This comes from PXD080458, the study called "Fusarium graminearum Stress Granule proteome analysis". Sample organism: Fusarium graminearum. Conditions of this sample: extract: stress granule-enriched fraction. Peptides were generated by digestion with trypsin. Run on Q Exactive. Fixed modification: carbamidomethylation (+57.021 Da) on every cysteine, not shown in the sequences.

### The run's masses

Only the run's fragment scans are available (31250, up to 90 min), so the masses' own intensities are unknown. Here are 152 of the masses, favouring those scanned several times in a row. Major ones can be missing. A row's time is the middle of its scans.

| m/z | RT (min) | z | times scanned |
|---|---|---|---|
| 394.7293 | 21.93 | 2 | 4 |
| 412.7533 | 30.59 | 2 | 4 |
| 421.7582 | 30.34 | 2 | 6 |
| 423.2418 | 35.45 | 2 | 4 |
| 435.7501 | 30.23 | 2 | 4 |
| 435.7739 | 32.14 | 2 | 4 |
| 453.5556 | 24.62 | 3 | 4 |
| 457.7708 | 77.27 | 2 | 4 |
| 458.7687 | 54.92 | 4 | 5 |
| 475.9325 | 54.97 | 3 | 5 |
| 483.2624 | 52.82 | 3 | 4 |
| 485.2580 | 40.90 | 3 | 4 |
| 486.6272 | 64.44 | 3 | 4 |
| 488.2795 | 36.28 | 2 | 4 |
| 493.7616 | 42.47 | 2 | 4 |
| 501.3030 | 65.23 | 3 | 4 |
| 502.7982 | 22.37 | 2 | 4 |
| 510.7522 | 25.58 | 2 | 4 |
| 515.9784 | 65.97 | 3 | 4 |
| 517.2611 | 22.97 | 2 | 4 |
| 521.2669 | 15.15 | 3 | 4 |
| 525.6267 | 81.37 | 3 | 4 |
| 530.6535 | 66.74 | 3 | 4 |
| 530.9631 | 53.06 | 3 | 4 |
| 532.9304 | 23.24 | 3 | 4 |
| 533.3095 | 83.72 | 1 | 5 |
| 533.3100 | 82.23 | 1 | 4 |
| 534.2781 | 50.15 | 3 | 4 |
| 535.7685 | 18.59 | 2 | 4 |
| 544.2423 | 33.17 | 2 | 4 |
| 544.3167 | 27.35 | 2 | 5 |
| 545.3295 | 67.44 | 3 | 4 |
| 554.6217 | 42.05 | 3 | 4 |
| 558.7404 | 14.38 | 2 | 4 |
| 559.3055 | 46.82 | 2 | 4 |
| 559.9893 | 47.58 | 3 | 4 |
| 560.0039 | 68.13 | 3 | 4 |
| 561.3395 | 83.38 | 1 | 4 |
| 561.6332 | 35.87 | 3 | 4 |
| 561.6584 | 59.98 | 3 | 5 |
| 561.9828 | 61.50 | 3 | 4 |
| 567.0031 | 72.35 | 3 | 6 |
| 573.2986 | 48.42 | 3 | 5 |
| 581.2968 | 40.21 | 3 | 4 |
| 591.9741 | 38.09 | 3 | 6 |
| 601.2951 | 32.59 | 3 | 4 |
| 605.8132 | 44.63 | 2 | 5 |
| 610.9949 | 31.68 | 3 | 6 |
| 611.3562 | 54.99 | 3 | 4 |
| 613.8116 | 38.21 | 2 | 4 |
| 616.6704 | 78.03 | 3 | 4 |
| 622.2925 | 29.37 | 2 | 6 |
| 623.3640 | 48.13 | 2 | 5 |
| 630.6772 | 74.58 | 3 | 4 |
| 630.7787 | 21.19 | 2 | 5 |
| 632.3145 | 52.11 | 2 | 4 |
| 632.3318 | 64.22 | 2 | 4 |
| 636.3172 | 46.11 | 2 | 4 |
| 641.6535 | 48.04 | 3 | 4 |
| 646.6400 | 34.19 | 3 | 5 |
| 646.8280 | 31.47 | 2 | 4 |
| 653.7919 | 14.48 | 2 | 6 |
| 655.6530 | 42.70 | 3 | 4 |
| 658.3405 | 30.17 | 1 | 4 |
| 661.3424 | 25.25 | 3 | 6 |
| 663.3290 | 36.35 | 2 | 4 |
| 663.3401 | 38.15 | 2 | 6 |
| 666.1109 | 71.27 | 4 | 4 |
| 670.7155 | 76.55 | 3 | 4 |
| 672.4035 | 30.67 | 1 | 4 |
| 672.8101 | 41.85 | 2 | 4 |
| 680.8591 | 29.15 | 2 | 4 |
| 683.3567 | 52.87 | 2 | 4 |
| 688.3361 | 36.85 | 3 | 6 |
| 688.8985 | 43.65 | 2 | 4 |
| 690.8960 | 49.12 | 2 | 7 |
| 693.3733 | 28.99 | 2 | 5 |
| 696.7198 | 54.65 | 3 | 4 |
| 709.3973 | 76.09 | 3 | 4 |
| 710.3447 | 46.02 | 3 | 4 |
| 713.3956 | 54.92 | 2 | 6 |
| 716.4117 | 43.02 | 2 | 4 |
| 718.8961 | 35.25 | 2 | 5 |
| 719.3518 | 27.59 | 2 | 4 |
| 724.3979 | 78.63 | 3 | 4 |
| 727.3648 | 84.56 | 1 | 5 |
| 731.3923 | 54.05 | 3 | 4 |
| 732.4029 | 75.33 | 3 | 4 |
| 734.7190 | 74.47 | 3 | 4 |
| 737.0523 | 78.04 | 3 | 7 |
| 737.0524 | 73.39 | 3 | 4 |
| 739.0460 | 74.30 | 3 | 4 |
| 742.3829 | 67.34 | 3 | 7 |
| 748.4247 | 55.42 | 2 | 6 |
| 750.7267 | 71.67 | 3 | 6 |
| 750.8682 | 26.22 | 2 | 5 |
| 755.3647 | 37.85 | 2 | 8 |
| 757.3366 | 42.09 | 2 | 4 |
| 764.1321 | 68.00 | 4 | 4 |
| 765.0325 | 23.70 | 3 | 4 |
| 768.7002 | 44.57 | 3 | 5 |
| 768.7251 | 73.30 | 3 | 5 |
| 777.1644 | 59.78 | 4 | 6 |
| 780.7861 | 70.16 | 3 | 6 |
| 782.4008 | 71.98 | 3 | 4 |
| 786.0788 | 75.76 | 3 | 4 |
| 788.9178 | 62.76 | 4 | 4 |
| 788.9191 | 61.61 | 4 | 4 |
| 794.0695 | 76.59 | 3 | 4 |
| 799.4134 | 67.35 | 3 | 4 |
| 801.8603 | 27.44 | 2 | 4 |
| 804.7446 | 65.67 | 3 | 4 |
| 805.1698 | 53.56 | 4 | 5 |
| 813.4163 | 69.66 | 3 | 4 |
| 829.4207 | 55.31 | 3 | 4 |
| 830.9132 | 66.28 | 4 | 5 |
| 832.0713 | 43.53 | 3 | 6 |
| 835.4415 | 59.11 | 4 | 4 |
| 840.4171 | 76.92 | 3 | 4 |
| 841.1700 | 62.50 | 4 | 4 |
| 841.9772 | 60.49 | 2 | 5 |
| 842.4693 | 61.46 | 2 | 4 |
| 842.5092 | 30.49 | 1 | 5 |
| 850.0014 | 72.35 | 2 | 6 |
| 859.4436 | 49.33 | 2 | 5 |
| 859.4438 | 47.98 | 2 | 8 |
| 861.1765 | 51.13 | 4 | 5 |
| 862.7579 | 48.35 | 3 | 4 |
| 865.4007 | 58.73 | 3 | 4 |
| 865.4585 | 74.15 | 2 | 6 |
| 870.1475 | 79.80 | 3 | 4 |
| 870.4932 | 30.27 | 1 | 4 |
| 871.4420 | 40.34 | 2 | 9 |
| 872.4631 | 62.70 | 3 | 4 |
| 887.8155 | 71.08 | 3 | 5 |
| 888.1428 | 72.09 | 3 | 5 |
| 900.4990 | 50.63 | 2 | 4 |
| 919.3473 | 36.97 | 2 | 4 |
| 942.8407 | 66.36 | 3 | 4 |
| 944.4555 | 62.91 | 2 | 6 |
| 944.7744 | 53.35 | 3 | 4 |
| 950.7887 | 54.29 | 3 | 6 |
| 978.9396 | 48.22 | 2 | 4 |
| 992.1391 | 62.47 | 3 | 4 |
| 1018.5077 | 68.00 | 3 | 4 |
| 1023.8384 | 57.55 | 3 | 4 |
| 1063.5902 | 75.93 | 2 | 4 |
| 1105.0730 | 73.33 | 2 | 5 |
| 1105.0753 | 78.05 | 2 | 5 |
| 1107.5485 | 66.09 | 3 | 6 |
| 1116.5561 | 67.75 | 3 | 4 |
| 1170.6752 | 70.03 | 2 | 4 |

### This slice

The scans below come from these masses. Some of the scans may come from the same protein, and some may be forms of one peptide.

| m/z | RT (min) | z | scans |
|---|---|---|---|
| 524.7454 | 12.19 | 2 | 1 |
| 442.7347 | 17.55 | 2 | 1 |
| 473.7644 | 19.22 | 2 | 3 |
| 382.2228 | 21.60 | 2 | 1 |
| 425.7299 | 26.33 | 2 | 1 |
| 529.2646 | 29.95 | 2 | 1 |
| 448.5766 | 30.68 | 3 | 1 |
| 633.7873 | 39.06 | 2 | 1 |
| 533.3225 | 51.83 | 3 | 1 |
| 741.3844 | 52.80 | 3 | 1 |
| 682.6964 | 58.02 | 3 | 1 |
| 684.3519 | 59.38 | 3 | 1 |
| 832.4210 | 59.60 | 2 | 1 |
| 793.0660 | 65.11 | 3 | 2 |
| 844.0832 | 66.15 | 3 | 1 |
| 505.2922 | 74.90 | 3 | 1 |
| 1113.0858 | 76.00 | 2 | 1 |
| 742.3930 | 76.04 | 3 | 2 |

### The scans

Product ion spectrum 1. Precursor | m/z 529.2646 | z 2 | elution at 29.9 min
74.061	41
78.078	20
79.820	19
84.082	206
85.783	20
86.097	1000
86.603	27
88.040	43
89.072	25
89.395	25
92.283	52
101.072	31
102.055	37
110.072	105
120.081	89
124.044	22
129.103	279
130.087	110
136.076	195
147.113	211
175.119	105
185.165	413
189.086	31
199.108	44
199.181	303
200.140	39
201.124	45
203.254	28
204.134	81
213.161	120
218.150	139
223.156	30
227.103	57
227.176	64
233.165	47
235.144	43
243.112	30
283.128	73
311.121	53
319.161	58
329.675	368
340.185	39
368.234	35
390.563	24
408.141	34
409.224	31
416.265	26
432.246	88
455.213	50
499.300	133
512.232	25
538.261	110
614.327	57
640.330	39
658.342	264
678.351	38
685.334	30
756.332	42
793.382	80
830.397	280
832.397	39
Candidate: EPLDGEVNGK
Match probability: 40%
Competing matches: none
Interpreted peaks: 84.082 -> Imm-K-NH3; 86.097 -> Imm-L/I; 88.040 -> Imm-D; 102.055 -> a1; 129.103 -> y1-H2O; 130.087 -> y1-NH3; 147.113 -> y1; 199.108 -> a2; 204.134 -> y2; 227.103 -> b2; 340.185 -> b3; 455.213 -> b4; 512.232 -> b5

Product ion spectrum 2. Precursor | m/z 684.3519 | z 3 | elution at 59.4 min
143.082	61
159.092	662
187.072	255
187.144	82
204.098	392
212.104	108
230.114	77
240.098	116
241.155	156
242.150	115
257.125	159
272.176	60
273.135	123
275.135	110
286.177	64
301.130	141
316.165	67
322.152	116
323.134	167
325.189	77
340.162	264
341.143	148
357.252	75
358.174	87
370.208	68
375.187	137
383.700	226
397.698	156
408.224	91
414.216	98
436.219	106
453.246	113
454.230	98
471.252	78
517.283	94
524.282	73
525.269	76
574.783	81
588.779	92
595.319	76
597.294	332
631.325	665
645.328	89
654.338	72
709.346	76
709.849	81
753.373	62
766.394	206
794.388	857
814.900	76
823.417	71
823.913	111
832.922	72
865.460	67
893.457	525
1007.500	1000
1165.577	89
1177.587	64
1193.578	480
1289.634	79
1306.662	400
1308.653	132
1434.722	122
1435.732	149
Candidate: no confident match

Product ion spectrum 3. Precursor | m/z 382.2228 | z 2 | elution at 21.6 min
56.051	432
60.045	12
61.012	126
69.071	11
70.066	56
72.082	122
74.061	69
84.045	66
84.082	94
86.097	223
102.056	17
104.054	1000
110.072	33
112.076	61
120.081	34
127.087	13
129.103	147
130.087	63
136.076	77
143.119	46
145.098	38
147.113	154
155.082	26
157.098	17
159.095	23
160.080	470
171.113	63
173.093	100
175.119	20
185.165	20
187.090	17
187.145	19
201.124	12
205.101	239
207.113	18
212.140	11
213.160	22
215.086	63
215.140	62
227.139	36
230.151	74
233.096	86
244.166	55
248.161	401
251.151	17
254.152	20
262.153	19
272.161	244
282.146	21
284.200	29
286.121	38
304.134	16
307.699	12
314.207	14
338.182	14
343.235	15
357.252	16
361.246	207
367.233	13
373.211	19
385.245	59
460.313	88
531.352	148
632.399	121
Candidate: MTAVITK
Match probability: 99%
Competing matches: none
Interpreted peaks: 72.082 -> Imm-V; 74.061 -> Imm-T; 84.082 -> Imm-K-NH3; 86.097 -> Imm-L/I; 104.054 -> Imm-M; 129.103 -> y1-H2O; 130.087 -> y1-NH3; 143.119 -> AV-CO internal; 145.098 -> TA-CO internal; 147.113 -> y1; 155.082 -> TA-H2O internal; 171.113 -> AV internal; 173.093 -> TA internal; 185.165 -> VI-CO internal; 187.145 -> IT-CO internal; 205.101 -> a2; 213.160 -> VI internal; 215.086 -> b2-H2O; 215.140 -> IT internal; 230.151 -> y2-H2O; 233.096 -> b2; 248.161 -> y2; 254.152 -> TAV-H2O internal; 272.161 -> TAV internal; 284.200 -> AVI internal; 286.121 -> b3-H2O; 304.134 -> b3; 307.699 -> y6-H2O++; 314.207 -> VIT internal; 343.235 -> y3-H2O; 361.246 -> y3; 385.245 -> TAVI internal; 460.313 -> y4; 531.352 -> y5; 632.399 -> y6

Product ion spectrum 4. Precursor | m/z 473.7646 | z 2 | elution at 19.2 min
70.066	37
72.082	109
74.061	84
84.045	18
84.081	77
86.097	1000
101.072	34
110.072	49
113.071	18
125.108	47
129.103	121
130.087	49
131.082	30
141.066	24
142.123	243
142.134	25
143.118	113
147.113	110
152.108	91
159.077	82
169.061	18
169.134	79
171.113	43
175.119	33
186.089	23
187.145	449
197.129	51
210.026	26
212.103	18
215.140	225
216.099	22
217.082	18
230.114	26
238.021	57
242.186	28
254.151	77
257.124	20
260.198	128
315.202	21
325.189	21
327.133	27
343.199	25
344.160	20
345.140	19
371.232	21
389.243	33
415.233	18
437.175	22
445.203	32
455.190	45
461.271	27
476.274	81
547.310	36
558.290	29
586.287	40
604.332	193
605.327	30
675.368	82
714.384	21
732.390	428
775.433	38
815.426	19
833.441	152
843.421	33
Candidate: LTGAGASEIK
Match probability: 99%
Competing matches: none
Interpreted peaks: 74.061 -> Imm-T; 84.045 -> Imm-E-H2O; 84.081 -> Imm-K-NH3; 86.097 -> Imm-L/I; 129.103 -> y1-H2O; 130.087 -> y1-NH3; 131.082 -> TG-CO internal; 141.066 -> TG-H2O internal; 147.113 -> y1; 159.077 -> TG internal; 186.089 -> GAG internal; 187.145 -> a2; 197.129 -> b2-H2O; 212.103 -> TGA-H2O internal; 215.140 -> b2; 216.099 -> GAS internal; 217.082 -> SE internal; 230.114 -> TGA internal; 242.186 -> y2-H2O; 254.151 -> b3-H2O; 257.124 -> GAGA internal; 260.198 -> y2; 315.202 -> a4; 325.189 -> b4-H2O; 343.199 -> b4; 345.140 -> GASE internal; 371.232 -> y3-H2O; 389.243 -> y3; 476.274 -> y4; 547.310 -> y5; 558.290 -> b7; 604.332 -> y6; 675.368 -> y7; 714.384 -> y8-H2O; 732.390 -> y8; 815.426 -> y9-H2O; 833.441 -> y9

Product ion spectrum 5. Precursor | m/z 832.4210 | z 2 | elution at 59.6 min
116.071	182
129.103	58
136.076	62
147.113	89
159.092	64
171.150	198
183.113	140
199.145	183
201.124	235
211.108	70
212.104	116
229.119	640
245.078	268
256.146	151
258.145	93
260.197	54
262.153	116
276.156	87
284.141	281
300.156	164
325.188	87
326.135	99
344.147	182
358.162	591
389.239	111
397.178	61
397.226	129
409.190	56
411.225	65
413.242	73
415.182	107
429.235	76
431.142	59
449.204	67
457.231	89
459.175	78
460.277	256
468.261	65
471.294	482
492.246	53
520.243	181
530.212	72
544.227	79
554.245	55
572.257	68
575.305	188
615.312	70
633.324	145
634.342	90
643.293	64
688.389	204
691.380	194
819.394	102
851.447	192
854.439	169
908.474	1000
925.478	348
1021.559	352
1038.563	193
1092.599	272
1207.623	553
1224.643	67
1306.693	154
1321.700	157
Candidate: LDEVDALGYLDAIEK
Match probability: 99%
Competing matches: none
Interpreted peaks: 129.103 -> y1-H2O; 136.076 -> Imm-Y; 147.113 -> y1; 201.124 -> a2; 211.108 -> b2-H2O; 229.119 -> b2; 245.078 -> DE internal; 258.145 -> y2-H2O; 276.156 -> y2; 300.156 -> DAL internal; 326.135 -> DEV-H2O internal; 344.147 -> DEV internal; 358.162 -> b3; 389.239 -> y3; 413.242 -> LDAI internal; 415.182 -> EVDA internal; 429.235 -> a4; 449.204 -> GYLD internal; 457.231 -> b4; 459.175 -> DEVD internal; 460.277 -> y4; 554.245 -> b5-H2O; 572.257 -> b5; 575.305 -> y5; 643.293 -> b6; 688.389 -> y6; 851.447 -> y7; 908.474 -> y8; 1021.559 -> y9; 1092.599 -> y10; 1207.623 -> y11; 1306.693 -> y12

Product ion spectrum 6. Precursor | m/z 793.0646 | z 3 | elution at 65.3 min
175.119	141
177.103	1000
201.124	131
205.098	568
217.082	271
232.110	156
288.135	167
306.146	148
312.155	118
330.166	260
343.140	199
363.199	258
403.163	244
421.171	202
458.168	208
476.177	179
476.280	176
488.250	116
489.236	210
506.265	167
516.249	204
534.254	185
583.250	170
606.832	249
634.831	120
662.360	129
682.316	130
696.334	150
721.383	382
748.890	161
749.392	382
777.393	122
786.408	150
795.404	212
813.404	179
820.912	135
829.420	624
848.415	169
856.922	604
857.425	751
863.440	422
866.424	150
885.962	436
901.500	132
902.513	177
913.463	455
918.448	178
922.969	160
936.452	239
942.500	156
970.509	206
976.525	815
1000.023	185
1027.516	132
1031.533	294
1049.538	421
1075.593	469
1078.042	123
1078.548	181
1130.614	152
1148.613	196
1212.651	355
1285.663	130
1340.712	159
Candidate: none found

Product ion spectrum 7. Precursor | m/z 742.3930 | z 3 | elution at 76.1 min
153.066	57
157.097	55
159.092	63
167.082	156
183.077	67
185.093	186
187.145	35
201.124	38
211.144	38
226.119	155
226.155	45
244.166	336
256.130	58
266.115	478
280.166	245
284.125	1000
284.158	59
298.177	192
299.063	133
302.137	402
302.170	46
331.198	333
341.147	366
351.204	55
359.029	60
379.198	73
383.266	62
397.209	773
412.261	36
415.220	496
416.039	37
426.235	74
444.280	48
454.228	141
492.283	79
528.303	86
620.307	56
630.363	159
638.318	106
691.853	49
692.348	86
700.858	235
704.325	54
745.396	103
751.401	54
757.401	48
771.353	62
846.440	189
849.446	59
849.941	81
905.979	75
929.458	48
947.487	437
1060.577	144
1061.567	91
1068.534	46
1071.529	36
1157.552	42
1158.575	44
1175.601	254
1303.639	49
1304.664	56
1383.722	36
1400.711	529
Candidate: [Acetyl]-ASTLLPSLPQDITTDWLSPK
Match probability: 99%
Competing matches: none
Interpreted peaks: 157.097 -> y3-H2O++; 159.092 -> Imm-W; 167.082 -> PS-H2O internal; 183.077 -> b2-H2O; 185.093 -> PS internal; 201.124 -> SL internal; 211.144 -> LP internal; 226.119 -> PQ internal; 226.155 -> y2-H2O; 244.166 -> y2; 280.166 -> LPS-H2O internal; 284.125 -> b3-H2O; 298.177 -> LPS internal; 302.137 -> b3; 302.170 -> STL internal; 331.198 -> y3; 341.147 -> PQD internal; 397.209 -> b4-H2O; 415.220 -> b4; 426.235 -> SLPQ internal; 444.280 -> y4; 454.228 -> LPQD internal; 528.303 -> b5; 630.363 -> y5; 638.318 -> PSLPQD internal; 691.853 -> y12-H2O++; 692.348 -> y12-NH3++; 700.858 -> y12++; 745.396 -> y6; 757.401 -> y13++; 846.440 -> y7; 849.446 -> y15++; 849.941 -> y15++ iso1; 905.979 -> y16++; 947.487 -> y8; 1060.577 -> y9; 1158.575 -> y10-NH3; 1175.601 -> y10; 1303.639 -> y11; 1400.711 -> y12

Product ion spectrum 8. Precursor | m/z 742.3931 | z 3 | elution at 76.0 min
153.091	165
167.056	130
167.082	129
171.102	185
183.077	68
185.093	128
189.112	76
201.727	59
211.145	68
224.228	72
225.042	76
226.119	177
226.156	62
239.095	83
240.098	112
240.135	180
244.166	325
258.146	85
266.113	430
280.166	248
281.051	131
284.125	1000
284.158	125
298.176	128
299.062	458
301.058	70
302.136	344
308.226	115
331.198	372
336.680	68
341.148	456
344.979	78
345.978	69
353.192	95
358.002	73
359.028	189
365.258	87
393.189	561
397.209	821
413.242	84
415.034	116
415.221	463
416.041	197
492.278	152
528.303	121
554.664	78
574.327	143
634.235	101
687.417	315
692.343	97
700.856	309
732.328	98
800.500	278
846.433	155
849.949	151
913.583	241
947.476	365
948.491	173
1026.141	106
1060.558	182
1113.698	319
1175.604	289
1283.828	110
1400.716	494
Same precursor as scan 7 and at about the same time. The peaks in common include scan 7's y2, y3, y7, y8, y9, y10, y12 and y12++.
Candidate: [Acetyl]-ASTLLPSLPQDITTDWLSPK
Match probability: 99%
Competing matches: none
Interpreted peaks: 167.082 -> PS-H2O internal; 183.077 -> b2-H2O; 185.093 -> PS internal; 211.145 -> LP internal; 226.119 -> PQ internal; 226.156 -> y2-H2O; 244.166 -> y2; 280.166 -> LPS-H2O internal; 284.125 -> b3-H2O; 298.176 -> LPS internal; 302.136 -> b3; 331.198 -> y3; 341.148 -> PQD internal; 397.209 -> b4-H2O; 415.221 -> b4; 528.303 -> b5; 692.343 -> y12-NH3++; 700.856 -> y12++; 846.433 -> y7; 947.476 -> y8; 1060.558 -> y9; 1175.604 -> y10; 1400.716 -> y12

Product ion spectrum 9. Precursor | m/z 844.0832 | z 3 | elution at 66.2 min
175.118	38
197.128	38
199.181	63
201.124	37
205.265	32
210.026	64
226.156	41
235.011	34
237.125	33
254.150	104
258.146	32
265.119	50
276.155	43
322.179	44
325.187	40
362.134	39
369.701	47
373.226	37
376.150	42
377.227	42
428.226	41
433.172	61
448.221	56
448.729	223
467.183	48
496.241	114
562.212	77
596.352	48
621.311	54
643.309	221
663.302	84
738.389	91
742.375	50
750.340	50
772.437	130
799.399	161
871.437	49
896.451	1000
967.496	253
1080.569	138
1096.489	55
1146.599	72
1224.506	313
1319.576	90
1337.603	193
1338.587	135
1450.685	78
Candidate: YTDSPVGPYDELILAPGVFGYEK
Match probability: 99%
Competing matches: none
Interpreted peaks: 197.128 -> PV internal; 237.125 -> a2; 254.150 -> PVG internal; 258.146 -> y2-H2O; 265.119 -> b2; 276.155 -> y2; 325.187 -> APGV internal; 362.134 -> b3-H2O; 376.150 -> PYD internal; 433.172 -> GPYD internal; 448.729 -> y8++; 467.183 -> b4; 496.241 -> y4; 643.309 -> y5; 663.302 -> b6; 742.375 -> y6; 799.399 -> y7; 896.451 -> y8; 967.496 -> y9; 1080.569 -> y10; 1224.506 -> b11; 1319.576 -> b12-H2O; 1337.603 -> b12; 1450.685 -> b13

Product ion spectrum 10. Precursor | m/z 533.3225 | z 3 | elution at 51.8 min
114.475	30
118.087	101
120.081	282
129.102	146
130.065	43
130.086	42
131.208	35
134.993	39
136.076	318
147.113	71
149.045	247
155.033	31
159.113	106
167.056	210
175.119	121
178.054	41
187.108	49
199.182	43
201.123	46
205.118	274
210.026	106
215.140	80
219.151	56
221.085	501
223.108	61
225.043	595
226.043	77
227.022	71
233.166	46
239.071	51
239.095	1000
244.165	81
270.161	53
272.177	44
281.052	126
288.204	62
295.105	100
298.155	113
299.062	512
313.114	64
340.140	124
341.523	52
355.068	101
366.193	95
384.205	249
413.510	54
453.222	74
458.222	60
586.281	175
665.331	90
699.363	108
Candidate: unassigned

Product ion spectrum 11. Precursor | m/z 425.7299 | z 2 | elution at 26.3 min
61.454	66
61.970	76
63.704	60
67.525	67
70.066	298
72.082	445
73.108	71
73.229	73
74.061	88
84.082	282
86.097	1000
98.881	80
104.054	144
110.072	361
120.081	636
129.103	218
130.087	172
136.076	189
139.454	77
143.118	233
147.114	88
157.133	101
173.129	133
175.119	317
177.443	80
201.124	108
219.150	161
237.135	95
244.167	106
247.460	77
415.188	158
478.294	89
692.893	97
Candidate: not identified

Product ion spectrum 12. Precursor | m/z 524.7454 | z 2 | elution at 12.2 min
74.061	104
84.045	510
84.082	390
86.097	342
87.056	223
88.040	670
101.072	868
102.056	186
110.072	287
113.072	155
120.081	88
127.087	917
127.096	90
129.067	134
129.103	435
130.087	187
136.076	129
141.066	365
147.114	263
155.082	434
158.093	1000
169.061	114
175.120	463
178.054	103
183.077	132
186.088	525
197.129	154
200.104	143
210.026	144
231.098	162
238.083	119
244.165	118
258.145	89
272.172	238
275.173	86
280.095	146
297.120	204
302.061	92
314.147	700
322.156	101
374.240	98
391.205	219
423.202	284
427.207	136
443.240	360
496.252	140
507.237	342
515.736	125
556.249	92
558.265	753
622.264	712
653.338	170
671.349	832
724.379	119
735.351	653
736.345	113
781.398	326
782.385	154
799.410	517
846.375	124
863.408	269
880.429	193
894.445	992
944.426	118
Candidate: NAQIDNAM[Oxidation]R
Match probability: 99%
Competing matches: none
Interpreted peaks: 84.045 -> Imm-Q-NH3; 86.097 -> Imm-L/I; 87.056 -> a1; 88.040 -> Imm-D; 101.072 -> Imm-Q; 158.093 -> a2; 169.061 -> b2-NH3; 175.120 -> y1; 186.088 -> b2; 297.120 -> b3-NH3; 314.147 -> b3; 322.156 -> y2; 423.202 -> y7-H2O++; 443.240 -> y4-CH4SO; 507.237 -> y4; 558.265 -> y5-CH4SO; 622.264 -> y5; 671.349 -> y6-CH4SO; 735.351 -> y6; 799.410 -> y7-CH4SO; 846.375 -> y7-NH3; 863.408 -> y7

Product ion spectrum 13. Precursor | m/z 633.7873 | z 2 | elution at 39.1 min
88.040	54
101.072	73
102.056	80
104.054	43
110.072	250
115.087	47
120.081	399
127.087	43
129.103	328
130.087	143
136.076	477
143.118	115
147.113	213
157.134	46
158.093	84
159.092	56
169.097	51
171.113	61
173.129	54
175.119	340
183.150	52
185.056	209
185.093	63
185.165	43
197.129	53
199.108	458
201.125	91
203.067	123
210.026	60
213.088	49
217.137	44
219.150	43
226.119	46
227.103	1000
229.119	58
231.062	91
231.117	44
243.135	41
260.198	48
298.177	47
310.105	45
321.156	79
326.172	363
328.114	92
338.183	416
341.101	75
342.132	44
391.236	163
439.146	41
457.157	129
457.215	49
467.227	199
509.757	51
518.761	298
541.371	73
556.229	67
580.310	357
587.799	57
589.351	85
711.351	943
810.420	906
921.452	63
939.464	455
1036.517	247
Candidate: DDPEVMIEYR
Match probability: 99%
Competing matches: none
Interpreted peaks: 88.040 -> a1; 102.056 -> Imm-E; 104.054 -> Imm-M; 136.076 -> Imm-Y; 158.093 -> y1-NH3; 175.119 -> y1; 185.093 -> DP-CO internal; 199.108 -> PE-CO internal; 201.125 -> EV-CO internal; 203.067 -> a2; 213.088 -> DP internal; 227.103 -> PE internal; 229.119 -> EV internal; 231.062 -> b2; 231.117 -> VM internal; 243.135 -> IE internal; 310.105 -> b3-H2O; 321.156 -> y2-NH3; 326.172 -> PEV internal; 328.114 -> b3; 338.183 -> y2; 342.132 -> DPE internal; 439.146 -> b4-H2O; 457.157 -> b4; 457.215 -> PEVM internal; 467.227 -> y3; 509.757 -> y8-H2O++; 518.761 -> y8++; 556.229 -> b5; 580.310 -> y4; 711.351 -> y5; 810.420 -> y6; 921.452 -> y7-H2O; 939.464 -> y7; 1036.517 -> y8

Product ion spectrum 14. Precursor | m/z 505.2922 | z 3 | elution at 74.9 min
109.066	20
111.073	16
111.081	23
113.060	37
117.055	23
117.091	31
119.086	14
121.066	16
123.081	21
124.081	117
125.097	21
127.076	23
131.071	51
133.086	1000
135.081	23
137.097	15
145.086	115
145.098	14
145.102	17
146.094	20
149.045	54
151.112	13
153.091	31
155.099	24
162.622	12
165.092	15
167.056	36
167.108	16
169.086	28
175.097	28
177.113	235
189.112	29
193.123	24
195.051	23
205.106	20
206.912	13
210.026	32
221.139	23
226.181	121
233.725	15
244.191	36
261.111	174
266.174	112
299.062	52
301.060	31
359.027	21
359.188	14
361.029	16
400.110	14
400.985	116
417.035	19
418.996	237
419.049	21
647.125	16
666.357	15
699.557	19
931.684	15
Candidate: none found

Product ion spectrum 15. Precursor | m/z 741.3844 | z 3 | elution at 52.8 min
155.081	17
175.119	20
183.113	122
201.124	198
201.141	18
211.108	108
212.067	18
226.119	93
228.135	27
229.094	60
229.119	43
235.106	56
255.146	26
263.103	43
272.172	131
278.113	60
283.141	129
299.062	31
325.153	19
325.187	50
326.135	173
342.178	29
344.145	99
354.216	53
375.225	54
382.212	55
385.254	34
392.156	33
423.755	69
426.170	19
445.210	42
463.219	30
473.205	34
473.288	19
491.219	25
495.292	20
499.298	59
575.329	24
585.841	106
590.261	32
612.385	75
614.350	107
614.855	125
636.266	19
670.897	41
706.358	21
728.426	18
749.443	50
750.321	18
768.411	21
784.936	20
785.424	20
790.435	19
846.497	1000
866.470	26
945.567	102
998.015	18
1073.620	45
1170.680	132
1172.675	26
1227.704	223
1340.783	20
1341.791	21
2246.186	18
Candidate: EVDFYNNLGPQVPHLNIPR
Match probability: 99%
Competing matches: none
Interpreted peaks: 155.081 -> GP internal; 175.119 -> y1; 201.124 -> a2; 211.108 -> b2-H2O; 226.119 -> PQ internal; 228.135 -> NL internal; 229.094 -> NN internal; 229.119 -> b2; 255.146 -> y2-NH3; 263.103 -> DF internal; 272.172 -> y2; 278.113 -> YN internal; 283.141 -> GPQ internal; 325.187 -> PQV internal; 326.135 -> b3-H2O; 342.178 -> NNL internal; 344.145 -> b3; 375.225 -> y6++; 382.212 -> NLGP internal; 385.254 -> y3; 392.156 -> YNN internal; 423.755 -> y7++; 426.170 -> DFY internal; 463.219 -> a4; 473.205 -> b4-H2O; 473.288 -> y8++; 491.219 -> b4; 499.298 -> y4; 575.329 -> PHLNI internal; 585.841 -> y10++; 612.385 -> y5; 614.350 -> y11++; 614.855 -> y11++ iso1; 636.266 -> b5-H2O; 670.897 -> y12++; 749.443 -> y6; 750.321 -> b6-H2O; 784.936 -> y14++; 846.497 -> y7; 866.470 -> y15++; 945.567 -> y8; 1073.620 -> y9; 1170.680 -> y10; 1227.704 -> y11; 1340.783 -> y12; 1341.791 -> y12 iso1

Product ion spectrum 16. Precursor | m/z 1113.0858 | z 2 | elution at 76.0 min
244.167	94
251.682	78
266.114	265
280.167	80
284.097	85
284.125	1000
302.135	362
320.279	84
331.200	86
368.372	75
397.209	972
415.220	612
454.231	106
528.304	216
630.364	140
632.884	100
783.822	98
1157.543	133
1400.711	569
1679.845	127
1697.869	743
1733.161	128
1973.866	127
The same neutral mass as scan 7, in a different charge state and at about the same time. The peaks in common include that scan's b3, b4, b5, y2, y3, y5 and y12.
Candidate: [Acetyl]-ASTLLPSLPQDITTDWLSPK
Match probability: 90%
Competing matches: none
Interpreted peaks: 244.167 -> y2; 284.125 -> b3-H2O; 302.135 -> b3; 331.200 -> y3; 397.209 -> b4-H2O; 415.220 -> b4; 454.231 -> LPQD internal; 528.304 -> b5; 630.364 -> y5; 1400.711 -> y12; 1697.869 -> y15

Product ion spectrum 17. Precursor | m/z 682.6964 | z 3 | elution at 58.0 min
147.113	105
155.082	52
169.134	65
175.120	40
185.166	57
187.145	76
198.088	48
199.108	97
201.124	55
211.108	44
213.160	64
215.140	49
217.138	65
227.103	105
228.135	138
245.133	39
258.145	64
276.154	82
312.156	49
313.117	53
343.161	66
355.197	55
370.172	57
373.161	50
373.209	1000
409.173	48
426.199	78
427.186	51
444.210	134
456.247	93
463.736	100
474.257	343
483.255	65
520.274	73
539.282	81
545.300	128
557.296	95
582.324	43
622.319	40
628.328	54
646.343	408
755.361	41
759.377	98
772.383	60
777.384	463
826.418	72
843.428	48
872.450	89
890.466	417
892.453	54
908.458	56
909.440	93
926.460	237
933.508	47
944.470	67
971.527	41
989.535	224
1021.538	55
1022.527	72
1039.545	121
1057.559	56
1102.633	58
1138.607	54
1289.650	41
Candidate: LNDTIGGTATLVLMTATPEK
Match probability: 99%
Competing matches: none
Interpreted peaks: 147.113 -> y1; 185.166 -> LV-CO internal; 187.145 -> TI-CO internal; 199.108 -> TP internal; 211.108 -> b2-NH3; 213.160 -> LV internal; 215.140 -> TI internal; 217.138 -> LM-CO internal; 227.103 -> PE internal; 228.135 -> b2; 245.133 -> LM internal; 258.145 -> y2-H2O; 276.154 -> y2; 343.161 -> b3; 355.197 -> y3-H2O; 373.209 -> y3; 426.199 -> b4-H2O; 427.186 -> b4-NH3; 444.210 -> b4; 456.247 -> y4-H2O; 474.257 -> y4; 539.282 -> b5-H2O; 545.300 -> y5; 557.296 -> b5; 628.328 -> y6-H2O; 646.343 -> y6; 755.361 -> b8-NH3; 759.377 -> y7-H2O; 772.383 -> b8; 777.384 -> y7; 843.428 -> b9; 872.450 -> y8-H2O; 890.466 -> y8; 926.460 -> b10-H2O; 944.470 -> b10; 971.527 -> y9-H2O; 989.535 -> y9; 1039.545 -> b11-H2O; 1057.559 -> b11; 1102.633 -> y10; 1138.607 -> b12-H2O

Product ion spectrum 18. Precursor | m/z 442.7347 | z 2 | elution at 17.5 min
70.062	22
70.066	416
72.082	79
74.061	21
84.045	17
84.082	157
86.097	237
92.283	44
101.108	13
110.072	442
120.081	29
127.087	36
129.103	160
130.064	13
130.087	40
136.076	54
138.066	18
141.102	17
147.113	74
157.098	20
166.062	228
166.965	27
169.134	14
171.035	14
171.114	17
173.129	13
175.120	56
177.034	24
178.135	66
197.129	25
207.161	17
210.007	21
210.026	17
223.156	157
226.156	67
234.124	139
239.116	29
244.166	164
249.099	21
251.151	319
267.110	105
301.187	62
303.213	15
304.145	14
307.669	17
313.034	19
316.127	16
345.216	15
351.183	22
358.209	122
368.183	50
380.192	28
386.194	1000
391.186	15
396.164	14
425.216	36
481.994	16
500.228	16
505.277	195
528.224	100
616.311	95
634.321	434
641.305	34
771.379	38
Candidate: LHEFGGPK
Match probability: 99%
Competing matches: none
Interpreted peaks: 70.066 -> Imm-P; 84.045 -> Imm-E-H2O; 84.082 -> Imm-K-NH3; 86.097 -> Imm-L/I; 101.108 -> Imm-K; 110.072 -> Imm-H; 120.081 -> Imm-F; 129.103 -> y1-H2O; 130.087 -> y1-NH3; 147.113 -> y1; 223.156 -> a2; 226.156 -> y2-H2O; 239.116 -> HE-CO internal; 244.166 -> y2; 249.099 -> HE-H2O internal; 251.151 -> b2; 267.110 -> HE internal; 301.187 -> y3; 358.209 -> y4; 380.192 -> b3; 386.194 -> y7++; 505.277 -> y5; 616.311 -> y6-H2O; 634.321 -> y6; 641.305 -> b6; 771.379 -> y7

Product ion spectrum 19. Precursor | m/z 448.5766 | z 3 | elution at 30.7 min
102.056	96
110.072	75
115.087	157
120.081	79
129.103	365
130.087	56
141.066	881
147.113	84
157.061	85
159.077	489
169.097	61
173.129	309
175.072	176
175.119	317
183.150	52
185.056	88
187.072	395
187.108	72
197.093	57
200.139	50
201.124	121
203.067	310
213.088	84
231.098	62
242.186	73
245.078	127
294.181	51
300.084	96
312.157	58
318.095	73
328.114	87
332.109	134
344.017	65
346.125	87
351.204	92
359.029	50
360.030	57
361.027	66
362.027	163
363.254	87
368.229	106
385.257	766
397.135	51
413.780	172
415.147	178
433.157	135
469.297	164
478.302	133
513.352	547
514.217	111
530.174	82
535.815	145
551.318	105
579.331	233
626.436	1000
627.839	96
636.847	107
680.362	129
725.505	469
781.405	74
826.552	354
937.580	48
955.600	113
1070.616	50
Candidate: ADSDETVLKPLR
Match probability: 99%
Competing matches: none
Interpreted peaks: 102.056 -> Imm-E; 159.077 -> a2; 173.129 -> TV-CO internal; 175.072 -> DS-CO internal; 175.119 -> y1; 185.056 -> DS-H2O internal; 187.072 -> b2; 201.124 -> TV internal; 203.067 -> DS internal; 213.088 -> ET-H2O internal; 231.098 -> ET internal; 242.186 -> LK internal; 245.078 -> DE internal; 300.084 -> DSD-H2O internal; 318.095 -> DSD internal; 328.114 -> DET-H2O internal; 332.109 -> SDE internal; 346.125 -> DET internal; 363.254 -> y6++; 368.229 -> y3-NH3; 385.257 -> y3; 413.780 -> y7++; 433.157 -> SDET internal; 469.297 -> y8-H2O++; 478.302 -> y8++; 513.352 -> y4; 535.815 -> y9++; 579.331 -> y10++; 626.436 -> y5; 627.839 -> y11-H2O++; 636.847 -> y11++; 725.505 -> y6; 826.552 -> y7; 937.580 -> y8-H2O; 955.600 -> y8; 1070.616 -> y9

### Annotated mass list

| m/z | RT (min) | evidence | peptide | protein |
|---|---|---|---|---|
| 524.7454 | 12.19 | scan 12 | NAQIDNAM[Oxidation]R | Phosducin domain-containing protein (A0A2H3GR08) |
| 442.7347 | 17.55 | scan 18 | LHEFGGPK | Uncharacterized protein (A0A8H3PMV9) |
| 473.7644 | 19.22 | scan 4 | LTGAGASEIK | Phosducin domain-containing protein (A0A2H3GR08) |
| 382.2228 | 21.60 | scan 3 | MTAVITK | Uncharacterized protein (A0A8H3PMV9) |
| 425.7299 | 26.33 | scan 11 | unassigned | - |
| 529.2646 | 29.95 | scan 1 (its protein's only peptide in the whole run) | EPLDGEVNGK (only a guess) | Guanylate kinase-like domain-containing protein (A0A9N8WWU3), if the peptide is right (rests on one peptide) |
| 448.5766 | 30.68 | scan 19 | ADSDETVLKPLR | Uncharacterized protein (A0A8H3PMV9) |
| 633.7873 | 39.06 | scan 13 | DDPEVMIEYR | Uncharacterized protein (A0A8H3PMV9) |
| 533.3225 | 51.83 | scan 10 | unassigned | - |
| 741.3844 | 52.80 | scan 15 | EVDFYNNLGPQVPHLNIPR | Uncharacterized protein (A0A8H3PMV9) |
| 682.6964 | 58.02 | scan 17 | LNDTIGGTATLVLMTATPEK | Uncharacterized protein (A0A8H3PMV9) |
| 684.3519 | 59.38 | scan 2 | unassigned | - |
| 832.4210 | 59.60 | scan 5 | LDEVDALGYLDAIEK | Phosducin domain-containing protein (A0A2H3GR08) |
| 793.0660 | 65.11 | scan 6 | unassigned | - |
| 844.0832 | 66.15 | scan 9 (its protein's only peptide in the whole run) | YTDSPVGPYDELILAPGVFGYEK | Acetoacetate decarboxylase (A0A2H3GVK1) (rests on one peptide) |
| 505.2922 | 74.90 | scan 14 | unassigned | - |
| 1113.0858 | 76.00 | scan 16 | [Acetyl]-ASTLLPSLPQDITTDWLSPK | Uncharacterized protein (A0A8H3PMV9) |
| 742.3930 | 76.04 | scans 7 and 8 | [Acetyl]-ASTLLPSLPQDITTDWLSPK | Uncharacterized protein (A0A8H3PMV9) |

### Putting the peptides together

- Scans 3, 7, 8, 13, 15, 16, 17, 18 and 19: 7 peptides of Uncharacterized protein (MDCFG202_LOCUS597954, A0A8H3PMV9, Gibberella zeae). These scans cover residues 2-21, 31-62, 87-105, 204-210, 286-293 and 297-306 of its 351 residues.
- Scans 4, 5 and 12: 3 peptides of Phosducin domain-containing protein (FUG_LOCUS133136, A0A2H3GR08, Gibberella zeae). These scans cover residues 46-54, 61-70 and 178-192 of its 289 residues.